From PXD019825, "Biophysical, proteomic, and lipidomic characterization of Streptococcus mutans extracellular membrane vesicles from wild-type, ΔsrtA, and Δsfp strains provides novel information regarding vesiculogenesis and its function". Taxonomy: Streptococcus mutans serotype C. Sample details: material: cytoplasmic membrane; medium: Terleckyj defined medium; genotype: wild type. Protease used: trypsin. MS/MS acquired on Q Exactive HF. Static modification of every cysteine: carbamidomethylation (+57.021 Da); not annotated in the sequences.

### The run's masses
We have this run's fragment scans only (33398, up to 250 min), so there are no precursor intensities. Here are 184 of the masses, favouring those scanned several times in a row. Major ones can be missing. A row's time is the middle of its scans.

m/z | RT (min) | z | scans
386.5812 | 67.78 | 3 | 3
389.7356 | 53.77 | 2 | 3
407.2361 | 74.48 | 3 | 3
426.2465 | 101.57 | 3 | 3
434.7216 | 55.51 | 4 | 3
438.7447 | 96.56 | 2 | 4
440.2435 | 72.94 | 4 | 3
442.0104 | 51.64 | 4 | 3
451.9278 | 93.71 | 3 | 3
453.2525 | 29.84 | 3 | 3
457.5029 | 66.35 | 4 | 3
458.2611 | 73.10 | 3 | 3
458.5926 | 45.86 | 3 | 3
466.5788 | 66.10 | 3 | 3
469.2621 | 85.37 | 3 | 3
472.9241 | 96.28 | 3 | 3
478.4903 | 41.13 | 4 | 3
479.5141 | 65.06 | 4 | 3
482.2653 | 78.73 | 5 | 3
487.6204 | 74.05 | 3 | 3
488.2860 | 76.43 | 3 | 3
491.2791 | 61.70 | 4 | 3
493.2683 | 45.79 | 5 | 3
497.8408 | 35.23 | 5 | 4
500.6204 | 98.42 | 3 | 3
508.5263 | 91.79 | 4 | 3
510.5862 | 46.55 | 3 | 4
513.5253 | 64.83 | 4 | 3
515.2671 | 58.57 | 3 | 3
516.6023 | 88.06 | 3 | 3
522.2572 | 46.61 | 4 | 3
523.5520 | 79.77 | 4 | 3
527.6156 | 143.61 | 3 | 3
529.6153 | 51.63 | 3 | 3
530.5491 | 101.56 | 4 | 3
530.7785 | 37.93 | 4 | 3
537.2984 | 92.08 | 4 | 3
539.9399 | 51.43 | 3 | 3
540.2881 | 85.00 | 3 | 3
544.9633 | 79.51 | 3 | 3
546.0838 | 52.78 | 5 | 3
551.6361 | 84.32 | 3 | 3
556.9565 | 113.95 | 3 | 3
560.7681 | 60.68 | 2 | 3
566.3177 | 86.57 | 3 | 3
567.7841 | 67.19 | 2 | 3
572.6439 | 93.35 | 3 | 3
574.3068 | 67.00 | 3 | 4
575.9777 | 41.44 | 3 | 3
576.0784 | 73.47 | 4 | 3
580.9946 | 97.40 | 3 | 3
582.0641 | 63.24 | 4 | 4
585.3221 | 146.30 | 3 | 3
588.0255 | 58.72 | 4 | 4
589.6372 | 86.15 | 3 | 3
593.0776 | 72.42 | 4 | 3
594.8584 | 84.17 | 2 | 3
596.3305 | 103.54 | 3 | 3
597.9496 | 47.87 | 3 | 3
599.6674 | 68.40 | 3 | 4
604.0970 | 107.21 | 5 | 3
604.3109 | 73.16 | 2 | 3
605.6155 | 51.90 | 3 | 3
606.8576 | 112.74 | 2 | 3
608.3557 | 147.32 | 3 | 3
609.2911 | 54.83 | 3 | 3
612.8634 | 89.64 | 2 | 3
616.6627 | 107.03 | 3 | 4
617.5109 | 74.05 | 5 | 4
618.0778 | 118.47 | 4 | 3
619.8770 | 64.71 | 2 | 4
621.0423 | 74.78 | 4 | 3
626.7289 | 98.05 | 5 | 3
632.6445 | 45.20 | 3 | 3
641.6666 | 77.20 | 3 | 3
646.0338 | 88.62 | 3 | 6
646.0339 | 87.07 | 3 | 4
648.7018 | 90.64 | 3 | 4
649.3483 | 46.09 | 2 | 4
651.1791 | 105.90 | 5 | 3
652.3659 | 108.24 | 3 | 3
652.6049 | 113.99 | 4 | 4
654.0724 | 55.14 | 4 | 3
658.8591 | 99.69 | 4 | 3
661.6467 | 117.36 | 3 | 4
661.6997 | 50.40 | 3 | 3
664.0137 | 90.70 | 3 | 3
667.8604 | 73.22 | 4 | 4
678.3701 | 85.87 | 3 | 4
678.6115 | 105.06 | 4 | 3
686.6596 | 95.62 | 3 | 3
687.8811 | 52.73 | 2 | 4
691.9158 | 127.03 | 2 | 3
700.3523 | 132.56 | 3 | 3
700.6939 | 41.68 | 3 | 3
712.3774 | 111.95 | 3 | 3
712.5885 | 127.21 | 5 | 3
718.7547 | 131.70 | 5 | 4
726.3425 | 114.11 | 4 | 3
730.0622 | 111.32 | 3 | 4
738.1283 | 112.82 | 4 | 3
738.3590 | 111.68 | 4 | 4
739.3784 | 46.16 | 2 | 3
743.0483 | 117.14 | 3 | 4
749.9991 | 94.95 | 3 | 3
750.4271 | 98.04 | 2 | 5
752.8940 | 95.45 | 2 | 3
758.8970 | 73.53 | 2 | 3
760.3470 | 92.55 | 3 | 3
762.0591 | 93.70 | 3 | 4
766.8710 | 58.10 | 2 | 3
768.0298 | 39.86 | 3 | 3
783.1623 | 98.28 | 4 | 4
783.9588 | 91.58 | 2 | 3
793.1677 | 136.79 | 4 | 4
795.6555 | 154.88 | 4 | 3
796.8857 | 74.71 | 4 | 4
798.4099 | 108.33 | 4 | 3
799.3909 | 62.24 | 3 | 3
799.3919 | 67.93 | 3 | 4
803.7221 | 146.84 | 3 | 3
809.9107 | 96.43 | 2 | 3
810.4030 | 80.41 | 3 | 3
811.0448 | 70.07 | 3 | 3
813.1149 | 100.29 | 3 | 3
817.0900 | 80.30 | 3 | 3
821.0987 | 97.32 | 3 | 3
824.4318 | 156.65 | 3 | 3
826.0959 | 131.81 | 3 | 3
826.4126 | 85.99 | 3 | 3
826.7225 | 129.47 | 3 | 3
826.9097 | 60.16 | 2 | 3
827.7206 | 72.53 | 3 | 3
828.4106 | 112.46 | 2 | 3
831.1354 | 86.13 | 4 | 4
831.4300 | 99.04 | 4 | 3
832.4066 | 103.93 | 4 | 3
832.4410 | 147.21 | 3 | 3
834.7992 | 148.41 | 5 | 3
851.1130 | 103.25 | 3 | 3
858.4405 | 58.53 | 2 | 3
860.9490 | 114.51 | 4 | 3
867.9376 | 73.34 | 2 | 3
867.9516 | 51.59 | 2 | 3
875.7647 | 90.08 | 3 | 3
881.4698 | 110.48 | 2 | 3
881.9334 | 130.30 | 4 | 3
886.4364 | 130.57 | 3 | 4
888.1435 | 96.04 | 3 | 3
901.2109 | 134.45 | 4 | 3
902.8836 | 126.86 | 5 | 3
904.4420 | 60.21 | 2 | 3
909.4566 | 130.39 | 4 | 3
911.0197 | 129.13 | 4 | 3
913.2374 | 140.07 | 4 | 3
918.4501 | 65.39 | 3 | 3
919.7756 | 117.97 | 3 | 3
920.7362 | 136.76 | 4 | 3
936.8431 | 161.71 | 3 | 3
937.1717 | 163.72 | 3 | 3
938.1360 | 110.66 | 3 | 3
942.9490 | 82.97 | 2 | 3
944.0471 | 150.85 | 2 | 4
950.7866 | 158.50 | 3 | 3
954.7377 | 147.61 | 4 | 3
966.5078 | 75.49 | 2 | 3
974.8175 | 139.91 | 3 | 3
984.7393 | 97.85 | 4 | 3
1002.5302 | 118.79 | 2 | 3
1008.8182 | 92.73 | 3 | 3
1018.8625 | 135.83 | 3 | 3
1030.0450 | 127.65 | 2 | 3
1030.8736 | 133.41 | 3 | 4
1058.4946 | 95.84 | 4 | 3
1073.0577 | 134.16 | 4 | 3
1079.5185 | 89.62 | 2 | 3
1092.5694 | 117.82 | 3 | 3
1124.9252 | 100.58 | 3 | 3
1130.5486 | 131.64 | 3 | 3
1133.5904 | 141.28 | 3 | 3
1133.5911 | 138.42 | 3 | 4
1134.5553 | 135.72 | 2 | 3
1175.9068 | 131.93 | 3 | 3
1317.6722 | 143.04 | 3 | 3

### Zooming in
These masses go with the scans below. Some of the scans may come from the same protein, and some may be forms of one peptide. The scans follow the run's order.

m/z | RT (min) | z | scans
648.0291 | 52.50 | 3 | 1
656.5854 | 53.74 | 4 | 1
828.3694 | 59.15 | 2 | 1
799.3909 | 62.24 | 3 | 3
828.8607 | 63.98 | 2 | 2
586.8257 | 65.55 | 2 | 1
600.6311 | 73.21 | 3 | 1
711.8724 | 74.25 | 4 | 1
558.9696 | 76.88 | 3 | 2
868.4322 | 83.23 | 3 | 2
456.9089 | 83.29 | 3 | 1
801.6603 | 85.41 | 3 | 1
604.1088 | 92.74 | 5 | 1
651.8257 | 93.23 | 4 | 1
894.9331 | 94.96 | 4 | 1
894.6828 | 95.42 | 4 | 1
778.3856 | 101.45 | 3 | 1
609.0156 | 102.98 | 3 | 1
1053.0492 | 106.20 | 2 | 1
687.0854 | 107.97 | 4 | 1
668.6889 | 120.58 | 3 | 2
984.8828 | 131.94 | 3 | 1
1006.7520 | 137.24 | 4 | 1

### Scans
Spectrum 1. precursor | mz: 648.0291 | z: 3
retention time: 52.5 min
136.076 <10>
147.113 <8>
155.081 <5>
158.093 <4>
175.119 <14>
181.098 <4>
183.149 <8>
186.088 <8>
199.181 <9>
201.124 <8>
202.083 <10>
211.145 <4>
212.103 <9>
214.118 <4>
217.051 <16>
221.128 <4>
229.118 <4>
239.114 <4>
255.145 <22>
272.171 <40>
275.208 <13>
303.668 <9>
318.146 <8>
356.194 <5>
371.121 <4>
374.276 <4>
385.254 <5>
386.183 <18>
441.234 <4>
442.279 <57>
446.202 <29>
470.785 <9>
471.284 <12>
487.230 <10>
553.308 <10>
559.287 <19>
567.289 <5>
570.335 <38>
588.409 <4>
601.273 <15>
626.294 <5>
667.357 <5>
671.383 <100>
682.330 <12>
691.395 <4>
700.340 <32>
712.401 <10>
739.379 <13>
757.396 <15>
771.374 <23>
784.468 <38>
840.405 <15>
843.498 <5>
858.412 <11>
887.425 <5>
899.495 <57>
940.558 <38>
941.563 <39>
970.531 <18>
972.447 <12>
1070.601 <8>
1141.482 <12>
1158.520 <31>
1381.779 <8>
ID: IGAVEMLAPTLLTADLWK, 40%
Peak assignments: 147.113 = y1; 471.284 = y8-H2O^2; 570.335 = y10-H2O^2; 671.383 = y12^2; 941.563 = y8-H2O; 1381.779 = b14
Likely co-fragmented peptide: TFHTGGVASNADITQGLPR, charge 3, m/z 648.00; its peaks: 175.119 = y1; 272.171 = y2; 385.254 = y3; 386.183 = b3; 442.279 = y4; 487.230 = b4; 601.273 = b6; 700.340 = b7; 771.374 = b8; 784.468 = y7; 858.412 = b9; 899.495 = y8; 970.531 = y9; 972.447 = b10; 1158.520 = b12

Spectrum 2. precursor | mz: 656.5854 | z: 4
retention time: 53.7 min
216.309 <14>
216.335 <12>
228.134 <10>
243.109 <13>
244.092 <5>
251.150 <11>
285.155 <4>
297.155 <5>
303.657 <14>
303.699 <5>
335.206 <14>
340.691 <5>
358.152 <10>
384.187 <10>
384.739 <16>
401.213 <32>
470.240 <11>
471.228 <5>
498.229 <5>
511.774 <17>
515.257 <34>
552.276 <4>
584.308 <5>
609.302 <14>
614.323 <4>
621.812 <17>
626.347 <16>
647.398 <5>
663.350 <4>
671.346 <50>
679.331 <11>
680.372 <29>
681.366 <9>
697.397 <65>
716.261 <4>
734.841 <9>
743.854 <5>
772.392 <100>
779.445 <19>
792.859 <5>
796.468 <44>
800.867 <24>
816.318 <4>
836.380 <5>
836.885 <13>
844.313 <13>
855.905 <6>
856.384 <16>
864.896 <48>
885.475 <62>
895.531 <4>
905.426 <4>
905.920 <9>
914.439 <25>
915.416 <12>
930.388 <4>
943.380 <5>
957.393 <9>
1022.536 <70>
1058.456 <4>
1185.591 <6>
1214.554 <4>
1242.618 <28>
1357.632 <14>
ID: VKNIGNAVVGANEDGYHLTGVNPER, 99%
Peak assignments: 228.134 = NI internal; 243.109 = GNA internal; 244.092 = NE internal; 251.150 = HL internal; 285.155 = NIG internal; 340.691 = b7-NH3^2; 358.152 = GYH internal; 384.187 = y3-NH3; 401.213 = y3; 498.229 = y4-NH3; 511.774 = y9^2; 515.257 = y4; 614.323 = y5; 621.812 = y11^2; 671.346 = y6; 679.331 = y12^2; 680.372 = b7-NH3; 697.397 = b7; 734.841 = y13-H2O^2; 743.854 = y13^2; 772.392 = y7; 779.445 = b8-NH3; 796.468 = b8; 800.867 = y14^2; 836.380 = y15^2; 856.384 = y16-NH3^2; 864.896 = y16^2; 885.475 = y8; 895.531 = b9; 905.426 = y17-H2O^2; 905.920 = y17-NH3^2; 914.439 = y17^2; 1022.536 = y9; 1185.591 = y10; 1242.618 = y11; 1357.632 = y12

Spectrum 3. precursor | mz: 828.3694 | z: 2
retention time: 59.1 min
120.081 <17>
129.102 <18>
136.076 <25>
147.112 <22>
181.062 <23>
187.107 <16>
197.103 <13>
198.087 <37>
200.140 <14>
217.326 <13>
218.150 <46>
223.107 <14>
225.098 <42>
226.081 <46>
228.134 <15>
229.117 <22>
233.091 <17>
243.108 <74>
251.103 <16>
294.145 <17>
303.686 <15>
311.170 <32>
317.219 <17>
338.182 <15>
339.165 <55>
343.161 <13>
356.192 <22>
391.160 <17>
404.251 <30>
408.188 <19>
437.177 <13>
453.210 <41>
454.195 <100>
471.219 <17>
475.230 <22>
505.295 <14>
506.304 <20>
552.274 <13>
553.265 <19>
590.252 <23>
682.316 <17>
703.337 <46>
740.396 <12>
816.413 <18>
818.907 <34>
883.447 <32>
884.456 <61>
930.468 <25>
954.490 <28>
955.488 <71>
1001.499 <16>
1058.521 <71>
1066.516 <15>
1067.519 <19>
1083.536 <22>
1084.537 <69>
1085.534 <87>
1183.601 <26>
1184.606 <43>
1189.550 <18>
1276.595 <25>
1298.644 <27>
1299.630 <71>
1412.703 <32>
ID: YSESMGANILDENGR, 99%
Peak assignments: 136.076 = Imm-Y; 223.107 = a2; 233.091 = b2-H2O; 251.103 = b2; 475.230 = y4; 590.252 = y5; 703.337 = y6; 816.413 = y7; 930.468 = y8; 1001.499 = y9; 1058.521 = y10; 1189.550 = y11; 1276.595 = y12
Likely co-fragmented peptide: QNLDVEAGSSFTSVAK, charge 2, m/z 826.91; its peaks: 147.112 = y1; 218.150 = y2; 243.108 = b2; 317.219 = y3; 356.192 = b3; 404.251 = y4; 471.219 = b4; 505.295 = y5; 883.447 = y9; 954.490 = y10; 1083.536 = y11

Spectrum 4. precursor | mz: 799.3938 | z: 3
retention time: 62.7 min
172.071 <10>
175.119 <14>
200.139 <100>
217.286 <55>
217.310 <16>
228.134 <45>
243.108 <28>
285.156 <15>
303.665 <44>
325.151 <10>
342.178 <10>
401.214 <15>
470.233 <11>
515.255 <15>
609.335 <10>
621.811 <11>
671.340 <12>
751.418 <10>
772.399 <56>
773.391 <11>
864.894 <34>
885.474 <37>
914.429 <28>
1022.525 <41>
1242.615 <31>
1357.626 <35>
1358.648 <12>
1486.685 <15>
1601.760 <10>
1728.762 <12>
Against scan 2, the neutral mass is about 227.15 Da lighter. The peaks in common include that scan's y7, y8, y9, y11, y11^2, y12, y16^2 and y17^2. Shifted by that mass: that scan's b7 to 470.233 (b5 here).
ID: NIGNAVVGANEDGYHLTGVNPER, 99%
Peak assignments: 172.071 = GN internal; 175.119 = y1; 200.139 = a2; 228.134 = b2; 243.108 = GNA internal; 285.156 = b3; 401.214 = y3; 470.233 = b5; 515.255 = y4; 621.811 = y11^2; 671.340 = y6; 772.399 = y7; 864.894 = y16^2; 885.474 = y8; 914.429 = y17^2; 1022.525 = y9; 1242.615 = y11; 1357.626 = y12; 1486.685 = y13; 1728.762 = y16

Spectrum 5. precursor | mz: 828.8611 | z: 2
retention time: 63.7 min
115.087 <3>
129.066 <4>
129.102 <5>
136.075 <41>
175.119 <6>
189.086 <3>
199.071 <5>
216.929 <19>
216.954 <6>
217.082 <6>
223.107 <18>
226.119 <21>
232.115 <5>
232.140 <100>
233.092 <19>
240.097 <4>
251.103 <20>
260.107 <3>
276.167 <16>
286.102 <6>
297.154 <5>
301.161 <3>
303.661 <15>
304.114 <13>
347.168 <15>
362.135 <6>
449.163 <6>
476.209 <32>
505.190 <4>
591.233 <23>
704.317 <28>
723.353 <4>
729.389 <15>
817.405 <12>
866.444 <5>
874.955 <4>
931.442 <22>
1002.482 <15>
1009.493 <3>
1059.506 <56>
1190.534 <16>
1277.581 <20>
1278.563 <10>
Against scan 3, the neutral mass is about 0.98 Da heavier. Recurring here: scan 3's b2. Moved by the same mass: that scan's y4 to 476.209, y5 to 591.233, y6 to 704.317, y7 to 817.405, y8 to 931.442.
ID: YSESMGANILDEN(deam)GR, 99%
Peak assignments: 129.066 = GA internal; 136.075 = Imm-Y; 175.119 = y1; 189.086 = SE-CO internal; 199.071 = SE-H2O internal; 217.082 = SE internal; 223.107 = a2; 232.140 = y2; 233.092 = b2-H2O; 251.103 = b2; 260.107 = MGA internal; 286.102 = SES-H2O internal; 304.114 = SES internal; 347.168 = y3; 362.135 = b3-H2O; 449.163 = b4-H2O; 476.209 = y4; 591.233 = y5; 704.317 = y6; 817.405 = y7; 931.442 = y8; 1002.482 = y9; 1059.506 = y10; 1190.534 = y11; 1277.581 = y12

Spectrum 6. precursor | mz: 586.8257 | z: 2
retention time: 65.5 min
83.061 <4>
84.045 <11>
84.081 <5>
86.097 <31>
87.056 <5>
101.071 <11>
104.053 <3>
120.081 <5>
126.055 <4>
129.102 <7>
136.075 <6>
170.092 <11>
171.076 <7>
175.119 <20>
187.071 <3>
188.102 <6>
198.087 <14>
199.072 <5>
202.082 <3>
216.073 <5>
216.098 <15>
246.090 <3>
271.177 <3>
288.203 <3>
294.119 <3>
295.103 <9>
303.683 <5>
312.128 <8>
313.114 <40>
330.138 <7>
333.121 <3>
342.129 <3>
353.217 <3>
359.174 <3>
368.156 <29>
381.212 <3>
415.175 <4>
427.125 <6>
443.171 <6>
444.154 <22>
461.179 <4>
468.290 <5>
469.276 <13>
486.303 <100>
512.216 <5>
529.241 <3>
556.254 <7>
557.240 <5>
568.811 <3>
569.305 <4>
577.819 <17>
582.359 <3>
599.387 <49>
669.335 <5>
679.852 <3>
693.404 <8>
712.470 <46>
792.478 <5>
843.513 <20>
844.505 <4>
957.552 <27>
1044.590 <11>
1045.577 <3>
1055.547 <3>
ID: QSNMLIPTLR, 99%
Peak assignments: 84.045 = Imm-Q-NH3; 86.097 = Imm-L/I; 87.056 = Imm-N; 101.071 = a1; 104.053 = Imm-M; 175.119 = y1; 188.102 = a2; 198.087 = b2-H2O; 199.072 = b2-NH3; 202.082 = SN internal; 216.098 = b2; 246.090 = NM internal; 271.177 = y2-NH3; 288.203 = y2; 312.128 = b3-H2O; 313.114 = b3-NH3; 330.138 = b3; 333.121 = SNM internal; 359.174 = NML internal; 443.171 = b4-H2O; 444.154 = b4-NH3; 461.179 = b4; 468.290 = y4-H2O; 469.276 = y4-NH3; 486.303 = y4; 556.254 = b5-H2O; 557.240 = b5-NH3; 577.819 = p-H2O^2; 582.359 = y5-NH3; 599.387 = y5; 669.335 = b6-H2O; 712.470 = y6; 843.513 = y7; 957.552 = y8; 1044.590 = y9

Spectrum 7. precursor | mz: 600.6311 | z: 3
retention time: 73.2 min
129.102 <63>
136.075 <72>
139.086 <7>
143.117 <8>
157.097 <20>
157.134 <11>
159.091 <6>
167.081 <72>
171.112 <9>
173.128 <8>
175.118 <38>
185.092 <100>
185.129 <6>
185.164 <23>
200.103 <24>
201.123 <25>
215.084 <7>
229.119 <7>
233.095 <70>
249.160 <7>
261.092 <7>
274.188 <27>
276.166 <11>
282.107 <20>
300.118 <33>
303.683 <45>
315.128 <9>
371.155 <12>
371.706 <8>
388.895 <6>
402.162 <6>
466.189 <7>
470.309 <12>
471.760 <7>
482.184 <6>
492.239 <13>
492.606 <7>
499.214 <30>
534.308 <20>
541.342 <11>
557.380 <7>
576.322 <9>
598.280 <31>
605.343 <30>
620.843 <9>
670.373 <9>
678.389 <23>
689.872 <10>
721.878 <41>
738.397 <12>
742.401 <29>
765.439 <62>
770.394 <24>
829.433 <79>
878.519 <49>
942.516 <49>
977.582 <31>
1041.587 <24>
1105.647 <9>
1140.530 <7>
ID: EMPSDAQVISHALM(ox)VR, 99%
Peak assignments: 175.118 = y1; 233.095 = a2; 261.092 = b2; 274.188 = y2; 282.107 = PSD-H2O internal; 300.118 = PSD internal; 315.128 = DAQ internal; 371.155 = PSDA internal; 371.706 = y6^2; 402.162 = SDAQ internal; 470.309 = y4-CH4SO; 471.760 = y8^2; 499.214 = PSDAQ internal; 534.308 = y4; 541.342 = y5-CH4SO; 576.322 = y10-H2O^2; 598.280 = b11^2; 605.343 = y5; 620.843 = y11^2; 689.872 = y13-CH4SO^2; 721.878 = y13^2; 738.397 = y14-CH4SO^2; 742.401 = y6; 765.439 = y7-CH4SO; 770.394 = y14^2; 829.433 = y7; 878.519 = y8-CH4SO; 942.516 = y8; 977.582 = y9-CH4SO; 1041.587 = y9; 1105.647 = y10-CH4SO

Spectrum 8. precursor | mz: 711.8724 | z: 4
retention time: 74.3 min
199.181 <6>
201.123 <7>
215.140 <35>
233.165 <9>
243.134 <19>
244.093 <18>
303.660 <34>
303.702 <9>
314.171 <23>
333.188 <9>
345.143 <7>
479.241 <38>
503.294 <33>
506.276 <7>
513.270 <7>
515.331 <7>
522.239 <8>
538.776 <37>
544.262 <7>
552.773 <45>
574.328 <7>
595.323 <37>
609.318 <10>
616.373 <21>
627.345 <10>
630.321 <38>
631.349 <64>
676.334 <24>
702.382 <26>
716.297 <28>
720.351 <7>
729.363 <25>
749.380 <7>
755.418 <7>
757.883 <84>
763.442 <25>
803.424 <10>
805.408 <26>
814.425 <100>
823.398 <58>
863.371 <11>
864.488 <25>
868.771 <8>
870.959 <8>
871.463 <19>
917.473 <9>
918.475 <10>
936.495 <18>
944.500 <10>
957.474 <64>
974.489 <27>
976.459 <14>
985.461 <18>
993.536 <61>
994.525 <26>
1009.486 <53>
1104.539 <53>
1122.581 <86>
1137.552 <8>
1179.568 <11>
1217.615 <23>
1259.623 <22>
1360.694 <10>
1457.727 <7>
ID: LKNRDQSDFILGPTHEETFTNLIR, 99%
Peak assignments: 244.093 = DQ internal; 479.241 = b8^2; 515.331 = y4; 544.262 = b9-NH3^2; 552.773 = b9^2; 609.318 = b10^2; 616.373 = y5; 627.345 = b5; 630.321 = y10^2; 729.363 = y12^2; 749.380 = y13-NH3^2; 755.418 = b6; 757.883 = y13^2; 763.442 = y6; 805.408 = y14-H2O^2; 814.425 = y14^2; 864.488 = y7; 870.959 = y15^2; 917.473 = b16-H2O^2; 944.500 = y16^2; 957.474 = b8; 993.536 = y8; 1104.539 = b9; 1122.581 = y9; 1217.615 = b10; 1259.623 = y10; 1360.694 = y11; 1457.727 = y12
Likely co-fragmented peptide: LTDQVYLCYGGGTAGAGIASR, charge 3, m/z 710.68; its peaks: 215.140 = b2; 333.188 = y3; 503.294 = y5; 574.328 = y6; 631.349 = y7; 720.351 = b6

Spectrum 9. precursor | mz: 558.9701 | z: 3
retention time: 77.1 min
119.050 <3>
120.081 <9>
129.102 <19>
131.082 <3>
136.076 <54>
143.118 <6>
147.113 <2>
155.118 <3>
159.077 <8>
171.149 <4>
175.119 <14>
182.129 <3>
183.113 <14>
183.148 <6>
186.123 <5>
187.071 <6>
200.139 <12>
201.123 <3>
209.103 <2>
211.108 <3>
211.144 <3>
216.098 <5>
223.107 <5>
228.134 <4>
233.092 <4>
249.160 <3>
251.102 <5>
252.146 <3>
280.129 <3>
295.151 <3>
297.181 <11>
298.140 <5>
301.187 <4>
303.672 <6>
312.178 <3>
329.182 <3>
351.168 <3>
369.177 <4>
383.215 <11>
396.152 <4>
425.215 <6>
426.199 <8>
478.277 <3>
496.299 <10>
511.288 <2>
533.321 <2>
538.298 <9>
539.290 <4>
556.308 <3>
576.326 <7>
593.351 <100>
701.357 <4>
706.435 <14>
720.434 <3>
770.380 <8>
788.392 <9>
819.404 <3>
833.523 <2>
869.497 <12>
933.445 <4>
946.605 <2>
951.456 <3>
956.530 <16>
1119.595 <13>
ID: QVSAGIYSYLPLAHR, 99%
Peak assignments: 131.082 = SA-CO internal; 136.076 = Imm-Y; 159.077 = SA internal; 175.119 = y1; 183.148 = LP-CO internal; 200.139 = a2; 209.103 = AH internal; 211.108 = b2-NH3; 211.144 = LP internal; 216.098 = SAG internal; 223.107 = YS-CO internal; 228.134 = b2; 233.092 = YS-H2O internal; 251.102 = YS internal; 295.151 = y2-NH3; 297.181 = y5^2; 298.140 = b3-NH3; 312.178 = y2; 329.182 = SAGI internal; 369.177 = b4-NH3; 383.215 = y3; 425.215 = b5-H2O; 426.199 = b5-NH3; 496.299 = y4; 538.298 = b6-H2O; 556.308 = b6; 576.326 = y5-NH3; 593.351 = y5; 701.357 = b7-H2O; 706.435 = y6; 788.392 = b8-H2O; 869.497 = y7; 951.456 = b9-H2O; 956.530 = y8; 1119.595 = y9

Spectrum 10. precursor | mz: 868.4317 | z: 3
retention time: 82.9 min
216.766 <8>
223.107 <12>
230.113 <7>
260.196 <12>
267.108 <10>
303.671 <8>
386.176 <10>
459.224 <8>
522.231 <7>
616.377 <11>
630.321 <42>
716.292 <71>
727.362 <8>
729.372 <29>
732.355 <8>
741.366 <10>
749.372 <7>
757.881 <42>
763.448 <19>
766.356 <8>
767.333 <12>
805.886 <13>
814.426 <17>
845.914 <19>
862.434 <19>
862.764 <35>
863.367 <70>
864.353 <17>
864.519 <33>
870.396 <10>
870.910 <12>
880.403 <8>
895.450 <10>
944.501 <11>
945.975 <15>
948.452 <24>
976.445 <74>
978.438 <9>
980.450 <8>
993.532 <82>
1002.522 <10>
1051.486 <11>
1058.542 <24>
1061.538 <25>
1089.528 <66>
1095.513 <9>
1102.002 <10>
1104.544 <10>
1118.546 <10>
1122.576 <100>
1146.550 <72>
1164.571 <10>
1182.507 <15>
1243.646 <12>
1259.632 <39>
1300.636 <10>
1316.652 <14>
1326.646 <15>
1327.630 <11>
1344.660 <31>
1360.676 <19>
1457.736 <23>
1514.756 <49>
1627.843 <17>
Against scan 8, this peptide measures about 241.19 Da lighter. Recurring here: scan 8's y10, y10^2, y11, y12, y12^2, y13^2, y14^2 and y16^2. Shifted by that mass: scan 8's b8 to 716.292 (b6 here), b9 to 863.367 (b7 here), b10 to 976.445 (b8 here).
ID: NRDQSDFILGPTHEETFTNLIR, 99%
Peak assignments: 267.108 = HE internal; 386.176 = b3; 616.377 = y5; 630.321 = y10^2; 716.292 = b6; 729.372 = y12^2; 732.355 = b13-H2O^2; 741.366 = b13^2; 749.372 = y13-NH3^2; 757.881 = y13^2; 763.448 = y6; 805.886 = b14^2; 814.426 = y14^2; 862.434 = p-H2O^3; 862.764 = p-NH3^3; 863.367 = b7; 870.396 = b15^2; 944.501 = y16^2; 948.452 = a8; 976.445 = b8; 993.532 = y8; 1061.538 = a9; 1089.528 = b9; 1102.002 = b19^2; 1122.576 = y9; 1146.550 = b10; 1259.632 = y10; 1316.652 = a12; 1326.646 = b12-H2O; 1327.630 = b12-NH3; 1344.660 = b12; 1360.676 = y11; 1457.736 = y12; 1514.756 = y13; 1627.843 = y14

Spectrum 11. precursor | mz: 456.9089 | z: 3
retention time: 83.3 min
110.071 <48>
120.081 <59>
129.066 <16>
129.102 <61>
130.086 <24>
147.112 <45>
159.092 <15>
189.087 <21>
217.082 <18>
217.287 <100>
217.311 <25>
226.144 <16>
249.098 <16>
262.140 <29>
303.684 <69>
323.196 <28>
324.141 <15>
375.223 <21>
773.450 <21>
ID: TDLEHWLVLDK, 99%
Peak assignments: 110.071 = Imm-H; 129.102 = y1-H2O; 130.086 = y1-NH3; 147.112 = y1; 159.092 = Imm-W; 189.087 = a2; 217.082 = b2; 262.140 = y2; 375.223 = y3; 773.450 = y6

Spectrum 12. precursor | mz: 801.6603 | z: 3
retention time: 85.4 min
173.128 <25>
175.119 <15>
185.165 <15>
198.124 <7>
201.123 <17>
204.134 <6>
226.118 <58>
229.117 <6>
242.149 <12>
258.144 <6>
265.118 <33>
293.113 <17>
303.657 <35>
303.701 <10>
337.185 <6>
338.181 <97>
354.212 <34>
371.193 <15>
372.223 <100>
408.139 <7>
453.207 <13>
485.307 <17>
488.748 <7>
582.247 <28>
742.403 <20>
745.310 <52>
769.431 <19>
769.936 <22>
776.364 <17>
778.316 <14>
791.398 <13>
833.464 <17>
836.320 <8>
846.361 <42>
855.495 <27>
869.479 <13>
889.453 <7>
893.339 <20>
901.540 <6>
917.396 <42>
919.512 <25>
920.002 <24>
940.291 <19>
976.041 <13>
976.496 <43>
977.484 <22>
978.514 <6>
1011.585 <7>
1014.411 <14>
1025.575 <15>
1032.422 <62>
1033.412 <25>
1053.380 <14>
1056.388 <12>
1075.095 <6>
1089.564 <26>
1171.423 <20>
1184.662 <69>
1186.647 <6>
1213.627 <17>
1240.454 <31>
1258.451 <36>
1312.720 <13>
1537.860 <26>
ID: DGYSFHADYDSLDATYEDYR, 99%
Peak assignments: 175.119 = y1; 338.181 = y2; 408.139 = YED internal; 453.207 = y3; 582.247 = y4; 745.310 = y5; 778.316 = b7; 846.361 = y6; 893.339 = b8; 917.396 = y7; 1014.411 = y8-H2O; 1032.422 = y8; 1033.412 = b18^2; 1056.388 = b9; 1171.423 = b10; 1240.454 = b11-H2O; 1258.451 = b11

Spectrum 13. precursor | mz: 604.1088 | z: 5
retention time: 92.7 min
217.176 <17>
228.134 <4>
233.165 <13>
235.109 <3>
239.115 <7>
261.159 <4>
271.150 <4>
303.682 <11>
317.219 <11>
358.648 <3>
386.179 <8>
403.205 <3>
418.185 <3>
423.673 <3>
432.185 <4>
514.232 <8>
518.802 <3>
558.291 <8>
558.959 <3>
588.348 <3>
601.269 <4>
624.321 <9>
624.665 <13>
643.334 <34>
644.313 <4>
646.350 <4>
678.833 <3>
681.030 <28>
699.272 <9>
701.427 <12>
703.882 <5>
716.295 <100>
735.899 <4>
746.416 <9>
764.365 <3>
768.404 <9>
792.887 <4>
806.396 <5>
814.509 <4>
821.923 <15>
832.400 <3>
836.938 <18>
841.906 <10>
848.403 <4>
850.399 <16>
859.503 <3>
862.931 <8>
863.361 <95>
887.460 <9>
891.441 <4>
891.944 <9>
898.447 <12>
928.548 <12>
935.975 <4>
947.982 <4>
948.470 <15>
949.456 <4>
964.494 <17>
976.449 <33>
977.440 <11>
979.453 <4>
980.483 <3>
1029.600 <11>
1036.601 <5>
Relative to scan 10, this peptide measures about 413.23 Da heavier. Shared peaks include that scan's b3, b6, b7 and b8. Moved by the same mass, divided by the ion's charge: scan 10's y5 to 1029.600 (y9 here), y10^2 to 836.938 (y14^2 here), y12^2 to 935.975 (y16^2 here), y13^2 to 964.494 (y17^2 here).
ID: NRDQSDFILGPTHEETFTNLIRDAVK, 99%
Peak assignments: 228.134 = NL internal; 233.165 = FI-CO internal; 239.115 = TH internal; 261.159 = FI internal; 271.150 = b2; 317.219 = y3; 358.648 = b6^2; 386.179 = b3; 423.673 = b7-NH3^2; 432.185 = b7^2; 514.232 = b4; 558.291 = y14^3; 588.348 = y5; 601.269 = b5; 624.321 = y16^3; 643.334 = y17^3; 681.030 = y18^3; 699.272 = b6-NH3; 701.427 = y6; 703.882 = y12^2; 716.295 = b6; 768.404 = y13^2; 814.509 = y7; 836.938 = y14^2; 863.361 = b7; 887.460 = y15^2; 928.548 = y8; 935.975 = y16^2; 964.494 = y17^2; 976.449 = b8; 1029.600 = y9

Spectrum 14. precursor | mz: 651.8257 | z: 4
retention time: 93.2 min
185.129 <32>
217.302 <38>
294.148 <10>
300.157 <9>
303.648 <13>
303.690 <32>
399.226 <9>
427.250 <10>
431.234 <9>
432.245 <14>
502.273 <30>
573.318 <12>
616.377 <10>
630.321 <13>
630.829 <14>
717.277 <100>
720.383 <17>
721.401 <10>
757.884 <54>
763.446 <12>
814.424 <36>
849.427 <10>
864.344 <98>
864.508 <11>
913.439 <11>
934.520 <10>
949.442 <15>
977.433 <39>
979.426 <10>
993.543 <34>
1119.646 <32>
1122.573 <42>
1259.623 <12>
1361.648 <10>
ID: NRDQ(deam)SDFILGPTHEETFTNLIR, 50% or N(deam)RDQSDFILGPTHEETFTNLIR, 35%
Same sequence; the site is what is uncertain.
Peak assignments, assuming the first: 616.377 = y5; 630.321 = y10^2; 717.277 = b6; 757.884 = y13^2; 763.446 = y6; 814.424 = y14^2; 864.344 = b7; 864.508 = y7; 949.442 = a8; 977.433 = b8; 993.543 = y8; 1122.573 = y9; 1259.623 = y10

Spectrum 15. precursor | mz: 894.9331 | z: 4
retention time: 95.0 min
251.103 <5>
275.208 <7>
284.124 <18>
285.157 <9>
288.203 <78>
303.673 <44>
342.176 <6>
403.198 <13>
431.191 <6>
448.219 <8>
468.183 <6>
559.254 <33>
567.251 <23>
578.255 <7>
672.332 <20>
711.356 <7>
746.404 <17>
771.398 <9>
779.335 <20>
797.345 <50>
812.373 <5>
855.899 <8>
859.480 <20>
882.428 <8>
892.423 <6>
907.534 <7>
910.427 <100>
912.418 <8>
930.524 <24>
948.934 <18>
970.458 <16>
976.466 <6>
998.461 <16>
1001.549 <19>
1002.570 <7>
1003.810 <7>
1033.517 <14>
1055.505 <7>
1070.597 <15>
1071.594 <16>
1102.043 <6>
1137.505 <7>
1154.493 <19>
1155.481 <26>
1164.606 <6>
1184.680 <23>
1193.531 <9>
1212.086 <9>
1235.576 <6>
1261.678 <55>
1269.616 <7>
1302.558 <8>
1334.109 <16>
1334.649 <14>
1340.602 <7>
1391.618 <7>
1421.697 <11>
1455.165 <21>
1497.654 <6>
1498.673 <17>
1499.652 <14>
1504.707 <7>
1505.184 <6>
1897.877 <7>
ID: NIGNAVVGANEDGYHLTGVN(deam)PERDFEAAYVDIR, 35%
Peak assignments: 285.157 = b3; 288.203 = y2; 970.458 = y26^3; 1033.517 = y18^2; 1102.043 = y19^2; 1137.505 = b12-NH3; 1212.086 = y21^2; 1269.616 = y22^2; 1334.109 = y23^2; 1455.165 = y26^2; 1504.707 = y27^2

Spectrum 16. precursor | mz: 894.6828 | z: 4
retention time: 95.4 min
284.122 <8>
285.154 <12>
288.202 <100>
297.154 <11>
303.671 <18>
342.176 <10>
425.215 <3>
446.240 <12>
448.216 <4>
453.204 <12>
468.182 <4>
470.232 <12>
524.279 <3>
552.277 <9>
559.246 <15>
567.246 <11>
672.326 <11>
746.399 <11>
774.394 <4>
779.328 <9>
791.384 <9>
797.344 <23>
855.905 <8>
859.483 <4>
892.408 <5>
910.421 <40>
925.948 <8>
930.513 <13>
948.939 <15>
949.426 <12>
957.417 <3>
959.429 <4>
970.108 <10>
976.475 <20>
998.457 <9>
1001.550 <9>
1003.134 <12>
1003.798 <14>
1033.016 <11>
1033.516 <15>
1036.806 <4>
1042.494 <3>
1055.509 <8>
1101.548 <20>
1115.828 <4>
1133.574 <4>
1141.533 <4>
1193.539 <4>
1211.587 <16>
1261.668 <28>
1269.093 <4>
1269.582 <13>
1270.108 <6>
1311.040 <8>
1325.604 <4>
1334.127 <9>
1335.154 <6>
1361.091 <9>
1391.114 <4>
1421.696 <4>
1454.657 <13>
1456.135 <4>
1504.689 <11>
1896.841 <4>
Relative to scan 4, this peptide measures about 1179.54 Da heavier. Shared peaks include scan 4's b3 and b5. Shifted by that mass, divided by the ion's charge: scan 4's y11^2 to 1211.587 (y21^2 here), y16^2 to 1454.657 (y26^2 here).
ID: NIGNAVVGANEDGYHLTGVNPERDFEAAYVDIR, 90%
Peak assignments: 285.154 = b3; 288.202 = y2; 342.176 = GNAV internal; 453.204 = b5-NH3; 470.232 = b5; 552.277 = b6-NH3; 925.948 = y16^2; 970.108 = y26^3; 976.475 = y17^2; 998.457 = b20^2; 1003.134 = y27^3; 1033.016 = y18^2; 1033.516 = y18^2 iso1; 1101.548 = y19^2; 1193.539 = b13-H2O; 1211.587 = y21^2; 1269.093 = y22^2; 1454.657 = y26^2

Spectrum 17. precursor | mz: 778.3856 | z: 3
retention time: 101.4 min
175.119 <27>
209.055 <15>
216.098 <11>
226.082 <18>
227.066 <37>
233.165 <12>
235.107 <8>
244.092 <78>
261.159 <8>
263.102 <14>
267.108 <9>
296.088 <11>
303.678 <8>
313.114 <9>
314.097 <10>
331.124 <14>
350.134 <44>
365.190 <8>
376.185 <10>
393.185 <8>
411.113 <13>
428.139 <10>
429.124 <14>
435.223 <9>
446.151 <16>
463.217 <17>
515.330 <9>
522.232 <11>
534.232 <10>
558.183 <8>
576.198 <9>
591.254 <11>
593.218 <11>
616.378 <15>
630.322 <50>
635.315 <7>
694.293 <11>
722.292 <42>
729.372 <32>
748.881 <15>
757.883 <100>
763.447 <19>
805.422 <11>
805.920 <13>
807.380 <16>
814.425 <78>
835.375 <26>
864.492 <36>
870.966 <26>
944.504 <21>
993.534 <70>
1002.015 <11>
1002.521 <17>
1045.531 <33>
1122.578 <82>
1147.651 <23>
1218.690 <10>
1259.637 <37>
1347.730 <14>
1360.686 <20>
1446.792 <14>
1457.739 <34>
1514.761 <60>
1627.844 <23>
Against scan 10, the neutral mass is about 270.14 Da lighter. Recurring here: that scan's y11, y12, y12^2, y13, y13^2, y14, y14^2 and y16^2. Moved by the same mass: scan 10's b6 to 446.151 (b4 here), b7 to 593.218 (b5 here).
ID: DQSDFILGPTHEETFTNLIR, 99%
Peak assignments: 175.119 = y1; 216.098 = a2; 226.082 = b2-H2O; 227.066 = b2-NH3; 233.165 = FI-CO internal; 235.107 = DF-CO internal; 244.092 = b2; 261.159 = FI internal; 263.102 = DF internal; 267.108 = HE internal; 313.114 = b3-H2O; 314.097 = b3-NH3; 331.124 = b3; 350.134 = SDF internal; 376.185 = DFI internal; 393.185 = GPTH internal; 428.139 = b4-H2O; 429.124 = b4-NH3; 446.151 = b4; 463.217 = SDFI internal; 515.330 = y4; 576.198 = b5-NH3; 593.218 = b5; 616.378 = y5; 630.322 = y10^2; 729.372 = y12^2; 748.881 = y13-H2O^2; 757.883 = y13^2; 763.447 = y6; 805.422 = y14-H2O^2; 805.920 = y14-NH3^2; 814.425 = y14^2; 864.492 = y7; 870.966 = y15^2; 944.504 = y16^2; 993.534 = y8; 1002.015 = y17^2; 1002.521 = y17^2 iso1; 1045.531 = y18^2; 1122.578 = y9; 1259.637 = y10; 1360.686 = y11; 1457.739 = y12; 1514.761 = y13; 1627.844 = y14

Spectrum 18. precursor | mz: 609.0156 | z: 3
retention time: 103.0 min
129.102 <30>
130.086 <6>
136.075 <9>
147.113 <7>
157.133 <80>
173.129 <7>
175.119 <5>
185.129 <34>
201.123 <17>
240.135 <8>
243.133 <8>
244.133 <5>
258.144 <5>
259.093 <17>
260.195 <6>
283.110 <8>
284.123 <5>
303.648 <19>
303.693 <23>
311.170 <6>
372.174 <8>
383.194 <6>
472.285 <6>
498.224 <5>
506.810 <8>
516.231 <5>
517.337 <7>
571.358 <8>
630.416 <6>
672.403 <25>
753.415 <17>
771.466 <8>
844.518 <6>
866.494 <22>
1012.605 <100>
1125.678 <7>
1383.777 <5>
ID: AIGSIEEIPADVLKEIK, 99%
Peak assignments: 129.102 = y1-H2O; 130.086 = y1-NH3; 147.113 = y1; 157.133 = a2; 173.129 = SI-CO internal; 185.129 = b2; 201.123 = SI internal; 240.135 = KE-H2O internal; 243.133 = IE internal; 258.144 = KE internal; 259.093 = EE internal; 260.195 = y2; 284.123 = PAD internal; 311.170 = b4-H2O; 372.174 = IEE internal; 383.194 = PADV internal; 506.810 = y9^2; 517.337 = y4; 630.416 = y5; 844.518 = y7; 1012.605 = y9; 1125.678 = y10; 1383.777 = y12

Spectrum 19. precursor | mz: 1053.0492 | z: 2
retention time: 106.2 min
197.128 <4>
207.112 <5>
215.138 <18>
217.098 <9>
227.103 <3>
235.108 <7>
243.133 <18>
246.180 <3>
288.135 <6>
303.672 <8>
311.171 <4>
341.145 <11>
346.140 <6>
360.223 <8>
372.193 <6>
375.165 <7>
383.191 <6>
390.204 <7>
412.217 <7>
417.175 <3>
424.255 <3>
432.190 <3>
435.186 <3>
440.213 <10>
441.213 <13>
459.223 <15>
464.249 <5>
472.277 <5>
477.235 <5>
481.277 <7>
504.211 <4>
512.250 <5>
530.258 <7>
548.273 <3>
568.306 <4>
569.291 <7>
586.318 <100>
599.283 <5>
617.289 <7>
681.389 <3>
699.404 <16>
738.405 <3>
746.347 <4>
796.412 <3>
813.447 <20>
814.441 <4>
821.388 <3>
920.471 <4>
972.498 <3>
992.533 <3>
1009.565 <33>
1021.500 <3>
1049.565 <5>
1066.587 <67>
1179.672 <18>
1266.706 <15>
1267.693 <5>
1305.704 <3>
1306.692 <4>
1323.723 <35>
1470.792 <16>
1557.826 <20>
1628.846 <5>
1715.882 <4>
ID: EIFSASFGSLGPVNLPENVK, 99%
Peak assignments: 197.128 = PV internal; 207.112 = FS-CO internal; 215.138 = a2; 217.098 = FS-H2O internal; 227.103 = PE internal; 235.108 = FS internal; 243.133 = b2; 246.180 = y2; 311.171 = PVN internal; 341.145 = PEN internal; 360.223 = y3; 372.193 = b3-H2O; 390.204 = b3; 424.255 = PVNL internal; 440.213 = PENV internal; 459.223 = b4-H2O; 477.235 = b4; 530.258 = b5-H2O; 548.273 = b5; 568.306 = y5-H2O; 569.291 = y5-NH3; 586.318 = y5; 617.289 = b6-H2O; 681.389 = y6-H2O; 699.404 = y6; 796.412 = y7-NH3; 813.447 = y7; 821.388 = b8-H2O; 992.533 = y9-NH3; 1009.565 = y9; 1021.500 = b10-H2O; 1049.565 = y10-NH3; 1066.587 = y10; 1179.672 = y11; 1266.706 = y12; 1305.704 = y13-H2O; 1306.692 = y13-NH3; 1323.723 = y13; 1470.792 = y14; 1557.826 = y15; 1628.846 = y16; 1715.882 = y17

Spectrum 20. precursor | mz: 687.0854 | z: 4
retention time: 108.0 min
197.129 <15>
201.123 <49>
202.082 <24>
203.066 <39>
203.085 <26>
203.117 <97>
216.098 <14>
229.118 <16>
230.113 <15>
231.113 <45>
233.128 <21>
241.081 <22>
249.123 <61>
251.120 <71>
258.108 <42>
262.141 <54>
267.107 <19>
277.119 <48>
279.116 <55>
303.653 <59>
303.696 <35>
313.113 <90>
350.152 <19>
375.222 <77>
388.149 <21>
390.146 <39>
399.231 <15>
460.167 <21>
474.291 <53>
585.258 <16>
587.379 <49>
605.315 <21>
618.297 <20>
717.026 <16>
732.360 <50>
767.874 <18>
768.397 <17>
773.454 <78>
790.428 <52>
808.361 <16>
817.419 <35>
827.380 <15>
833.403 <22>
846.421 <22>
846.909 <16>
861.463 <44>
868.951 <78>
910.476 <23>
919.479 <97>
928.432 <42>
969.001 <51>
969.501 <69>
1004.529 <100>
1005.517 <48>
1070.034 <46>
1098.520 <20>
Relative to scan 11, this peptide measures about 1376.61 Da heavier. The peaks in common include that scan's y2, y3 and y6.
ID: DSQEFMAVTPDRTDLEHWLVLDK, 99%
Peak assignments: 203.066 = b2; 262.141 = y2; 313.113 = b3-H2O; 350.152 = FMA internal; 375.222 = y3; 460.167 = b4; 474.291 = y4; 585.258 = PDRTD internal; 587.379 = y5; 773.454 = y6; 868.951 = y14^2; 910.476 = y15-H2O^2; 919.479 = y15^2; 969.001 = y16^2; 969.501 = y16^2 iso1; 1004.529 = y17^2; 1070.034 = y18^2

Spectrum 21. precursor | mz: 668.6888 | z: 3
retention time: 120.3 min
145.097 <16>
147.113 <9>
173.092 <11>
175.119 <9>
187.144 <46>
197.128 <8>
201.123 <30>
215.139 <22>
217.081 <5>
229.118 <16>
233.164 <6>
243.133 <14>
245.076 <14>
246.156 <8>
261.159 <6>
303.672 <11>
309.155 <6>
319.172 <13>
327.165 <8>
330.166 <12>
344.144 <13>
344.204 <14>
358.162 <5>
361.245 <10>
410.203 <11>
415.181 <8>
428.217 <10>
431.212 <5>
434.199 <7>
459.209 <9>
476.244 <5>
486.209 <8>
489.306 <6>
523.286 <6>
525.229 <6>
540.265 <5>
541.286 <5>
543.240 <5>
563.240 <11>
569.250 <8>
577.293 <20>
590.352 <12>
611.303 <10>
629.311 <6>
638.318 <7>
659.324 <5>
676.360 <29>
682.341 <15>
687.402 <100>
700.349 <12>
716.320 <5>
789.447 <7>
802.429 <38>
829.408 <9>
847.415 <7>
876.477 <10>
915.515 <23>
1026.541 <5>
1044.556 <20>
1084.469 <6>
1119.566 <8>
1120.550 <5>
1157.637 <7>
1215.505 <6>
ID: TIDEVAAFLEIDPTQTIK, 99%
Peak assignments: 147.113 = y1; 187.144 = a2; 197.128 = b2-H2O; 201.123 = ID-CO internal; 215.139 = b2; 217.081 = DE-CO internal; 229.118 = ID internal; 233.164 = FL-CO internal; 243.133 = LE internal; 245.076 = DE internal; 261.159 = FL internal; 309.155 = PTQ-H2O internal; 327.165 = PTQ internal; 330.166 = b3; 344.144 = DEV internal; 344.204 = y6^2; 358.162 = IDE internal; 361.245 = y3; 415.181 = DEVA internal; 428.217 = PTQT internal; 431.212 = a4; 459.209 = b4; 489.306 = y4; 540.265 = b5-H2O; 590.352 = y5; 611.303 = b6-H2O; 629.311 = b6; 682.341 = b7-H2O; 687.402 = y6; 700.349 = b7; 802.429 = y7; 829.408 = b8-H2O; 847.415 = b8; 915.515 = y8; 1026.541 = y9-H2O; 1044.556 = y9; 1157.637 = y10
Likely co-fragmented peptide: TALSDIEVIHKDVEGAFYHMNYMLEDGSR, charge 5, m/z 668.92; its peaks: 173.092 = b2; 175.119 = y1; 319.172 = y3; 434.199 = y4; 563.240 = y5; 1084.469 = y9; 1215.505 = y10

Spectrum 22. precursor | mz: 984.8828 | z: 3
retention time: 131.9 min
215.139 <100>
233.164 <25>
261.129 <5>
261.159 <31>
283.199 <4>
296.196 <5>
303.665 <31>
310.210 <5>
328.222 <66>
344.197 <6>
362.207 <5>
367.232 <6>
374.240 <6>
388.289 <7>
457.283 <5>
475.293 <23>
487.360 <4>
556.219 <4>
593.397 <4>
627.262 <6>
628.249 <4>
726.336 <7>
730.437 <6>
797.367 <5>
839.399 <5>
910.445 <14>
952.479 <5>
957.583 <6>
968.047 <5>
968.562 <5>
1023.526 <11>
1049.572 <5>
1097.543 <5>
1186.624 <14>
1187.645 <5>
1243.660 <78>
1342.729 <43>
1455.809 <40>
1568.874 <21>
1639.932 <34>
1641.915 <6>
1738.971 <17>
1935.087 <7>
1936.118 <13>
ID: TLLFIADDEPVVALLVGNDQVNEVKLK, 99%
Peak assignments: 215.139 = b2; 233.164 = LF-CO internal; 261.159 = LF internal; 296.196 = PVV internal; 310.210 = b3-H2O; 328.222 = b3; 367.232 = PVVA internal; 374.240 = LLF internal; 388.289 = y3; 457.283 = b4-H2O; 475.293 = b4; 487.360 = y4; 593.397 = PVVALL internal; 730.437 = y6; 957.583 = y8; 1097.543 = b10-H2O; 1186.624 = y10; 1243.660 = y11; 1342.729 = y12; 1455.809 = y13; 1568.874 = y14; 1639.932 = y15

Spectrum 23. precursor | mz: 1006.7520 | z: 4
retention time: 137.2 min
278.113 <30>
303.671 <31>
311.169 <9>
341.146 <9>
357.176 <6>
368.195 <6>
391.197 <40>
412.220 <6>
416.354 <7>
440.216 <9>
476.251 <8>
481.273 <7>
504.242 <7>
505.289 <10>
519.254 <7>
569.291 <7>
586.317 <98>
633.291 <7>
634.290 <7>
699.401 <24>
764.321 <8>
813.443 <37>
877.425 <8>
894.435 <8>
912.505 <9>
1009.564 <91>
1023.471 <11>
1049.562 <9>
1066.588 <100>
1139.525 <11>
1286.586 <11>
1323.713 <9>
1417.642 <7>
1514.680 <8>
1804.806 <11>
Against scan 19, this peptide measures about 1918.90 Da heavier. Recurring here: that scan's y5, y6, y7, y9, y10 and y13.
ID: NYLGADFLEPANEEEAREIFSASFGSLGPVNLPENVK, 90%
Peak assignments: 278.113 = b2; 311.169 = PVN internal; 341.146 = PEN internal; 357.176 = LGAD internal; 391.197 = b3; 505.289 = y9^2; 519.254 = b5; 569.291 = y5-NH3; 586.317 = y5; 699.401 = y6; 764.321 = b7-NH3; 813.443 = y7; 894.435 = b8; 912.505 = y8; 1009.564 = y9; 1023.471 = b9; 1049.562 = y10-NH3; 1066.588 = y10; 1323.713 = y13

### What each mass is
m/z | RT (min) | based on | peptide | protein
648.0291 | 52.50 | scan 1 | IGAVEMLAPTLLTADLWK (only a guess) | a variant or close relative of proS, if the peptide is right
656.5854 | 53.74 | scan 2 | VKNIGNAVVGANEDGYHLTGVNPER | proS
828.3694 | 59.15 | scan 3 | YSESMGANILDENGR | proS
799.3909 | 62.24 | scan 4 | NIGNAVVGANEDGYHLTGVNPER | proS
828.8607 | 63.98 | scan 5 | YSESMGANILDEN(deam)GR | proS
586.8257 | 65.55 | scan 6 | QSNMLIPTLR | proS
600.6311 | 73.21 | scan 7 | EMPSDAQVISHALM(ox)VR | proS
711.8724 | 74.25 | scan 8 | LKNRDQSDFILGPTHEETFTNLIR | proS
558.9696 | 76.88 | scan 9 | QVSAGIYSYLPLAHR | proS
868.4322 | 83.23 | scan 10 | NRDQSDFILGPTHEETFTNLIR | proS
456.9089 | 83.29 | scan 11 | TDLEHWLVLDK | proS
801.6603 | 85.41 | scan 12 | DGYSFHADYDSLDATYEDYR | proS
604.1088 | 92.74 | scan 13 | NRDQSDFILGPTHEETFTNLIRDAVK | proS
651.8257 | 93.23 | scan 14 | NRDQ(deam)SDFILGPTHEETFTNLIR (site uncertain) | proS
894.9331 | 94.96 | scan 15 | NIGNAVVGANEDGYHLTGVN(deam)PERDFEAAYVDIR (only a guess) | proS, if the peptide is right
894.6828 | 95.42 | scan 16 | NIGNAVVGANEDGYHLTGVNPERDFEAAYVDIR | proS
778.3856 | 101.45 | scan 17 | DQSDFILGPTHEETFTNLIR | proS
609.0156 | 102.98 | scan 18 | AIGSIEEIPADVLKEIK | proS
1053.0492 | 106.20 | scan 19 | EIFSASFGSLGPVNLPENVK | proS
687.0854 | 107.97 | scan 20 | DSQEFMAVTPDRTDLEHWLVLDK | proS
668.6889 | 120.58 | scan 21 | TIDEVAAFLEIDPTQTIK | proS
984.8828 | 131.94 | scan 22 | TLLFIADDEPVVALLVGNDQVNEVKLK | proS
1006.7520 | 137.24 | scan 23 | NYLGADFLEPANEEEAREIFSASFGSLGPVNLPENVK | proS

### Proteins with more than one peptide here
- Scans 2, 3, 4, 5, 6, 7, 8, 9, 10, 11, 12, 13, 14, 16, 17, 18, 19, 20, 21, 22 and 23: 19 peptides of Proline--tRNA ligase (proS, Q8DSJ9). These scans cover residues 3-28, 34-48, 96-123, 159-178, 206-245, 300-381, 388-422 and 455-469 of its 616 residues. Scans 1 and 15 may belong here too.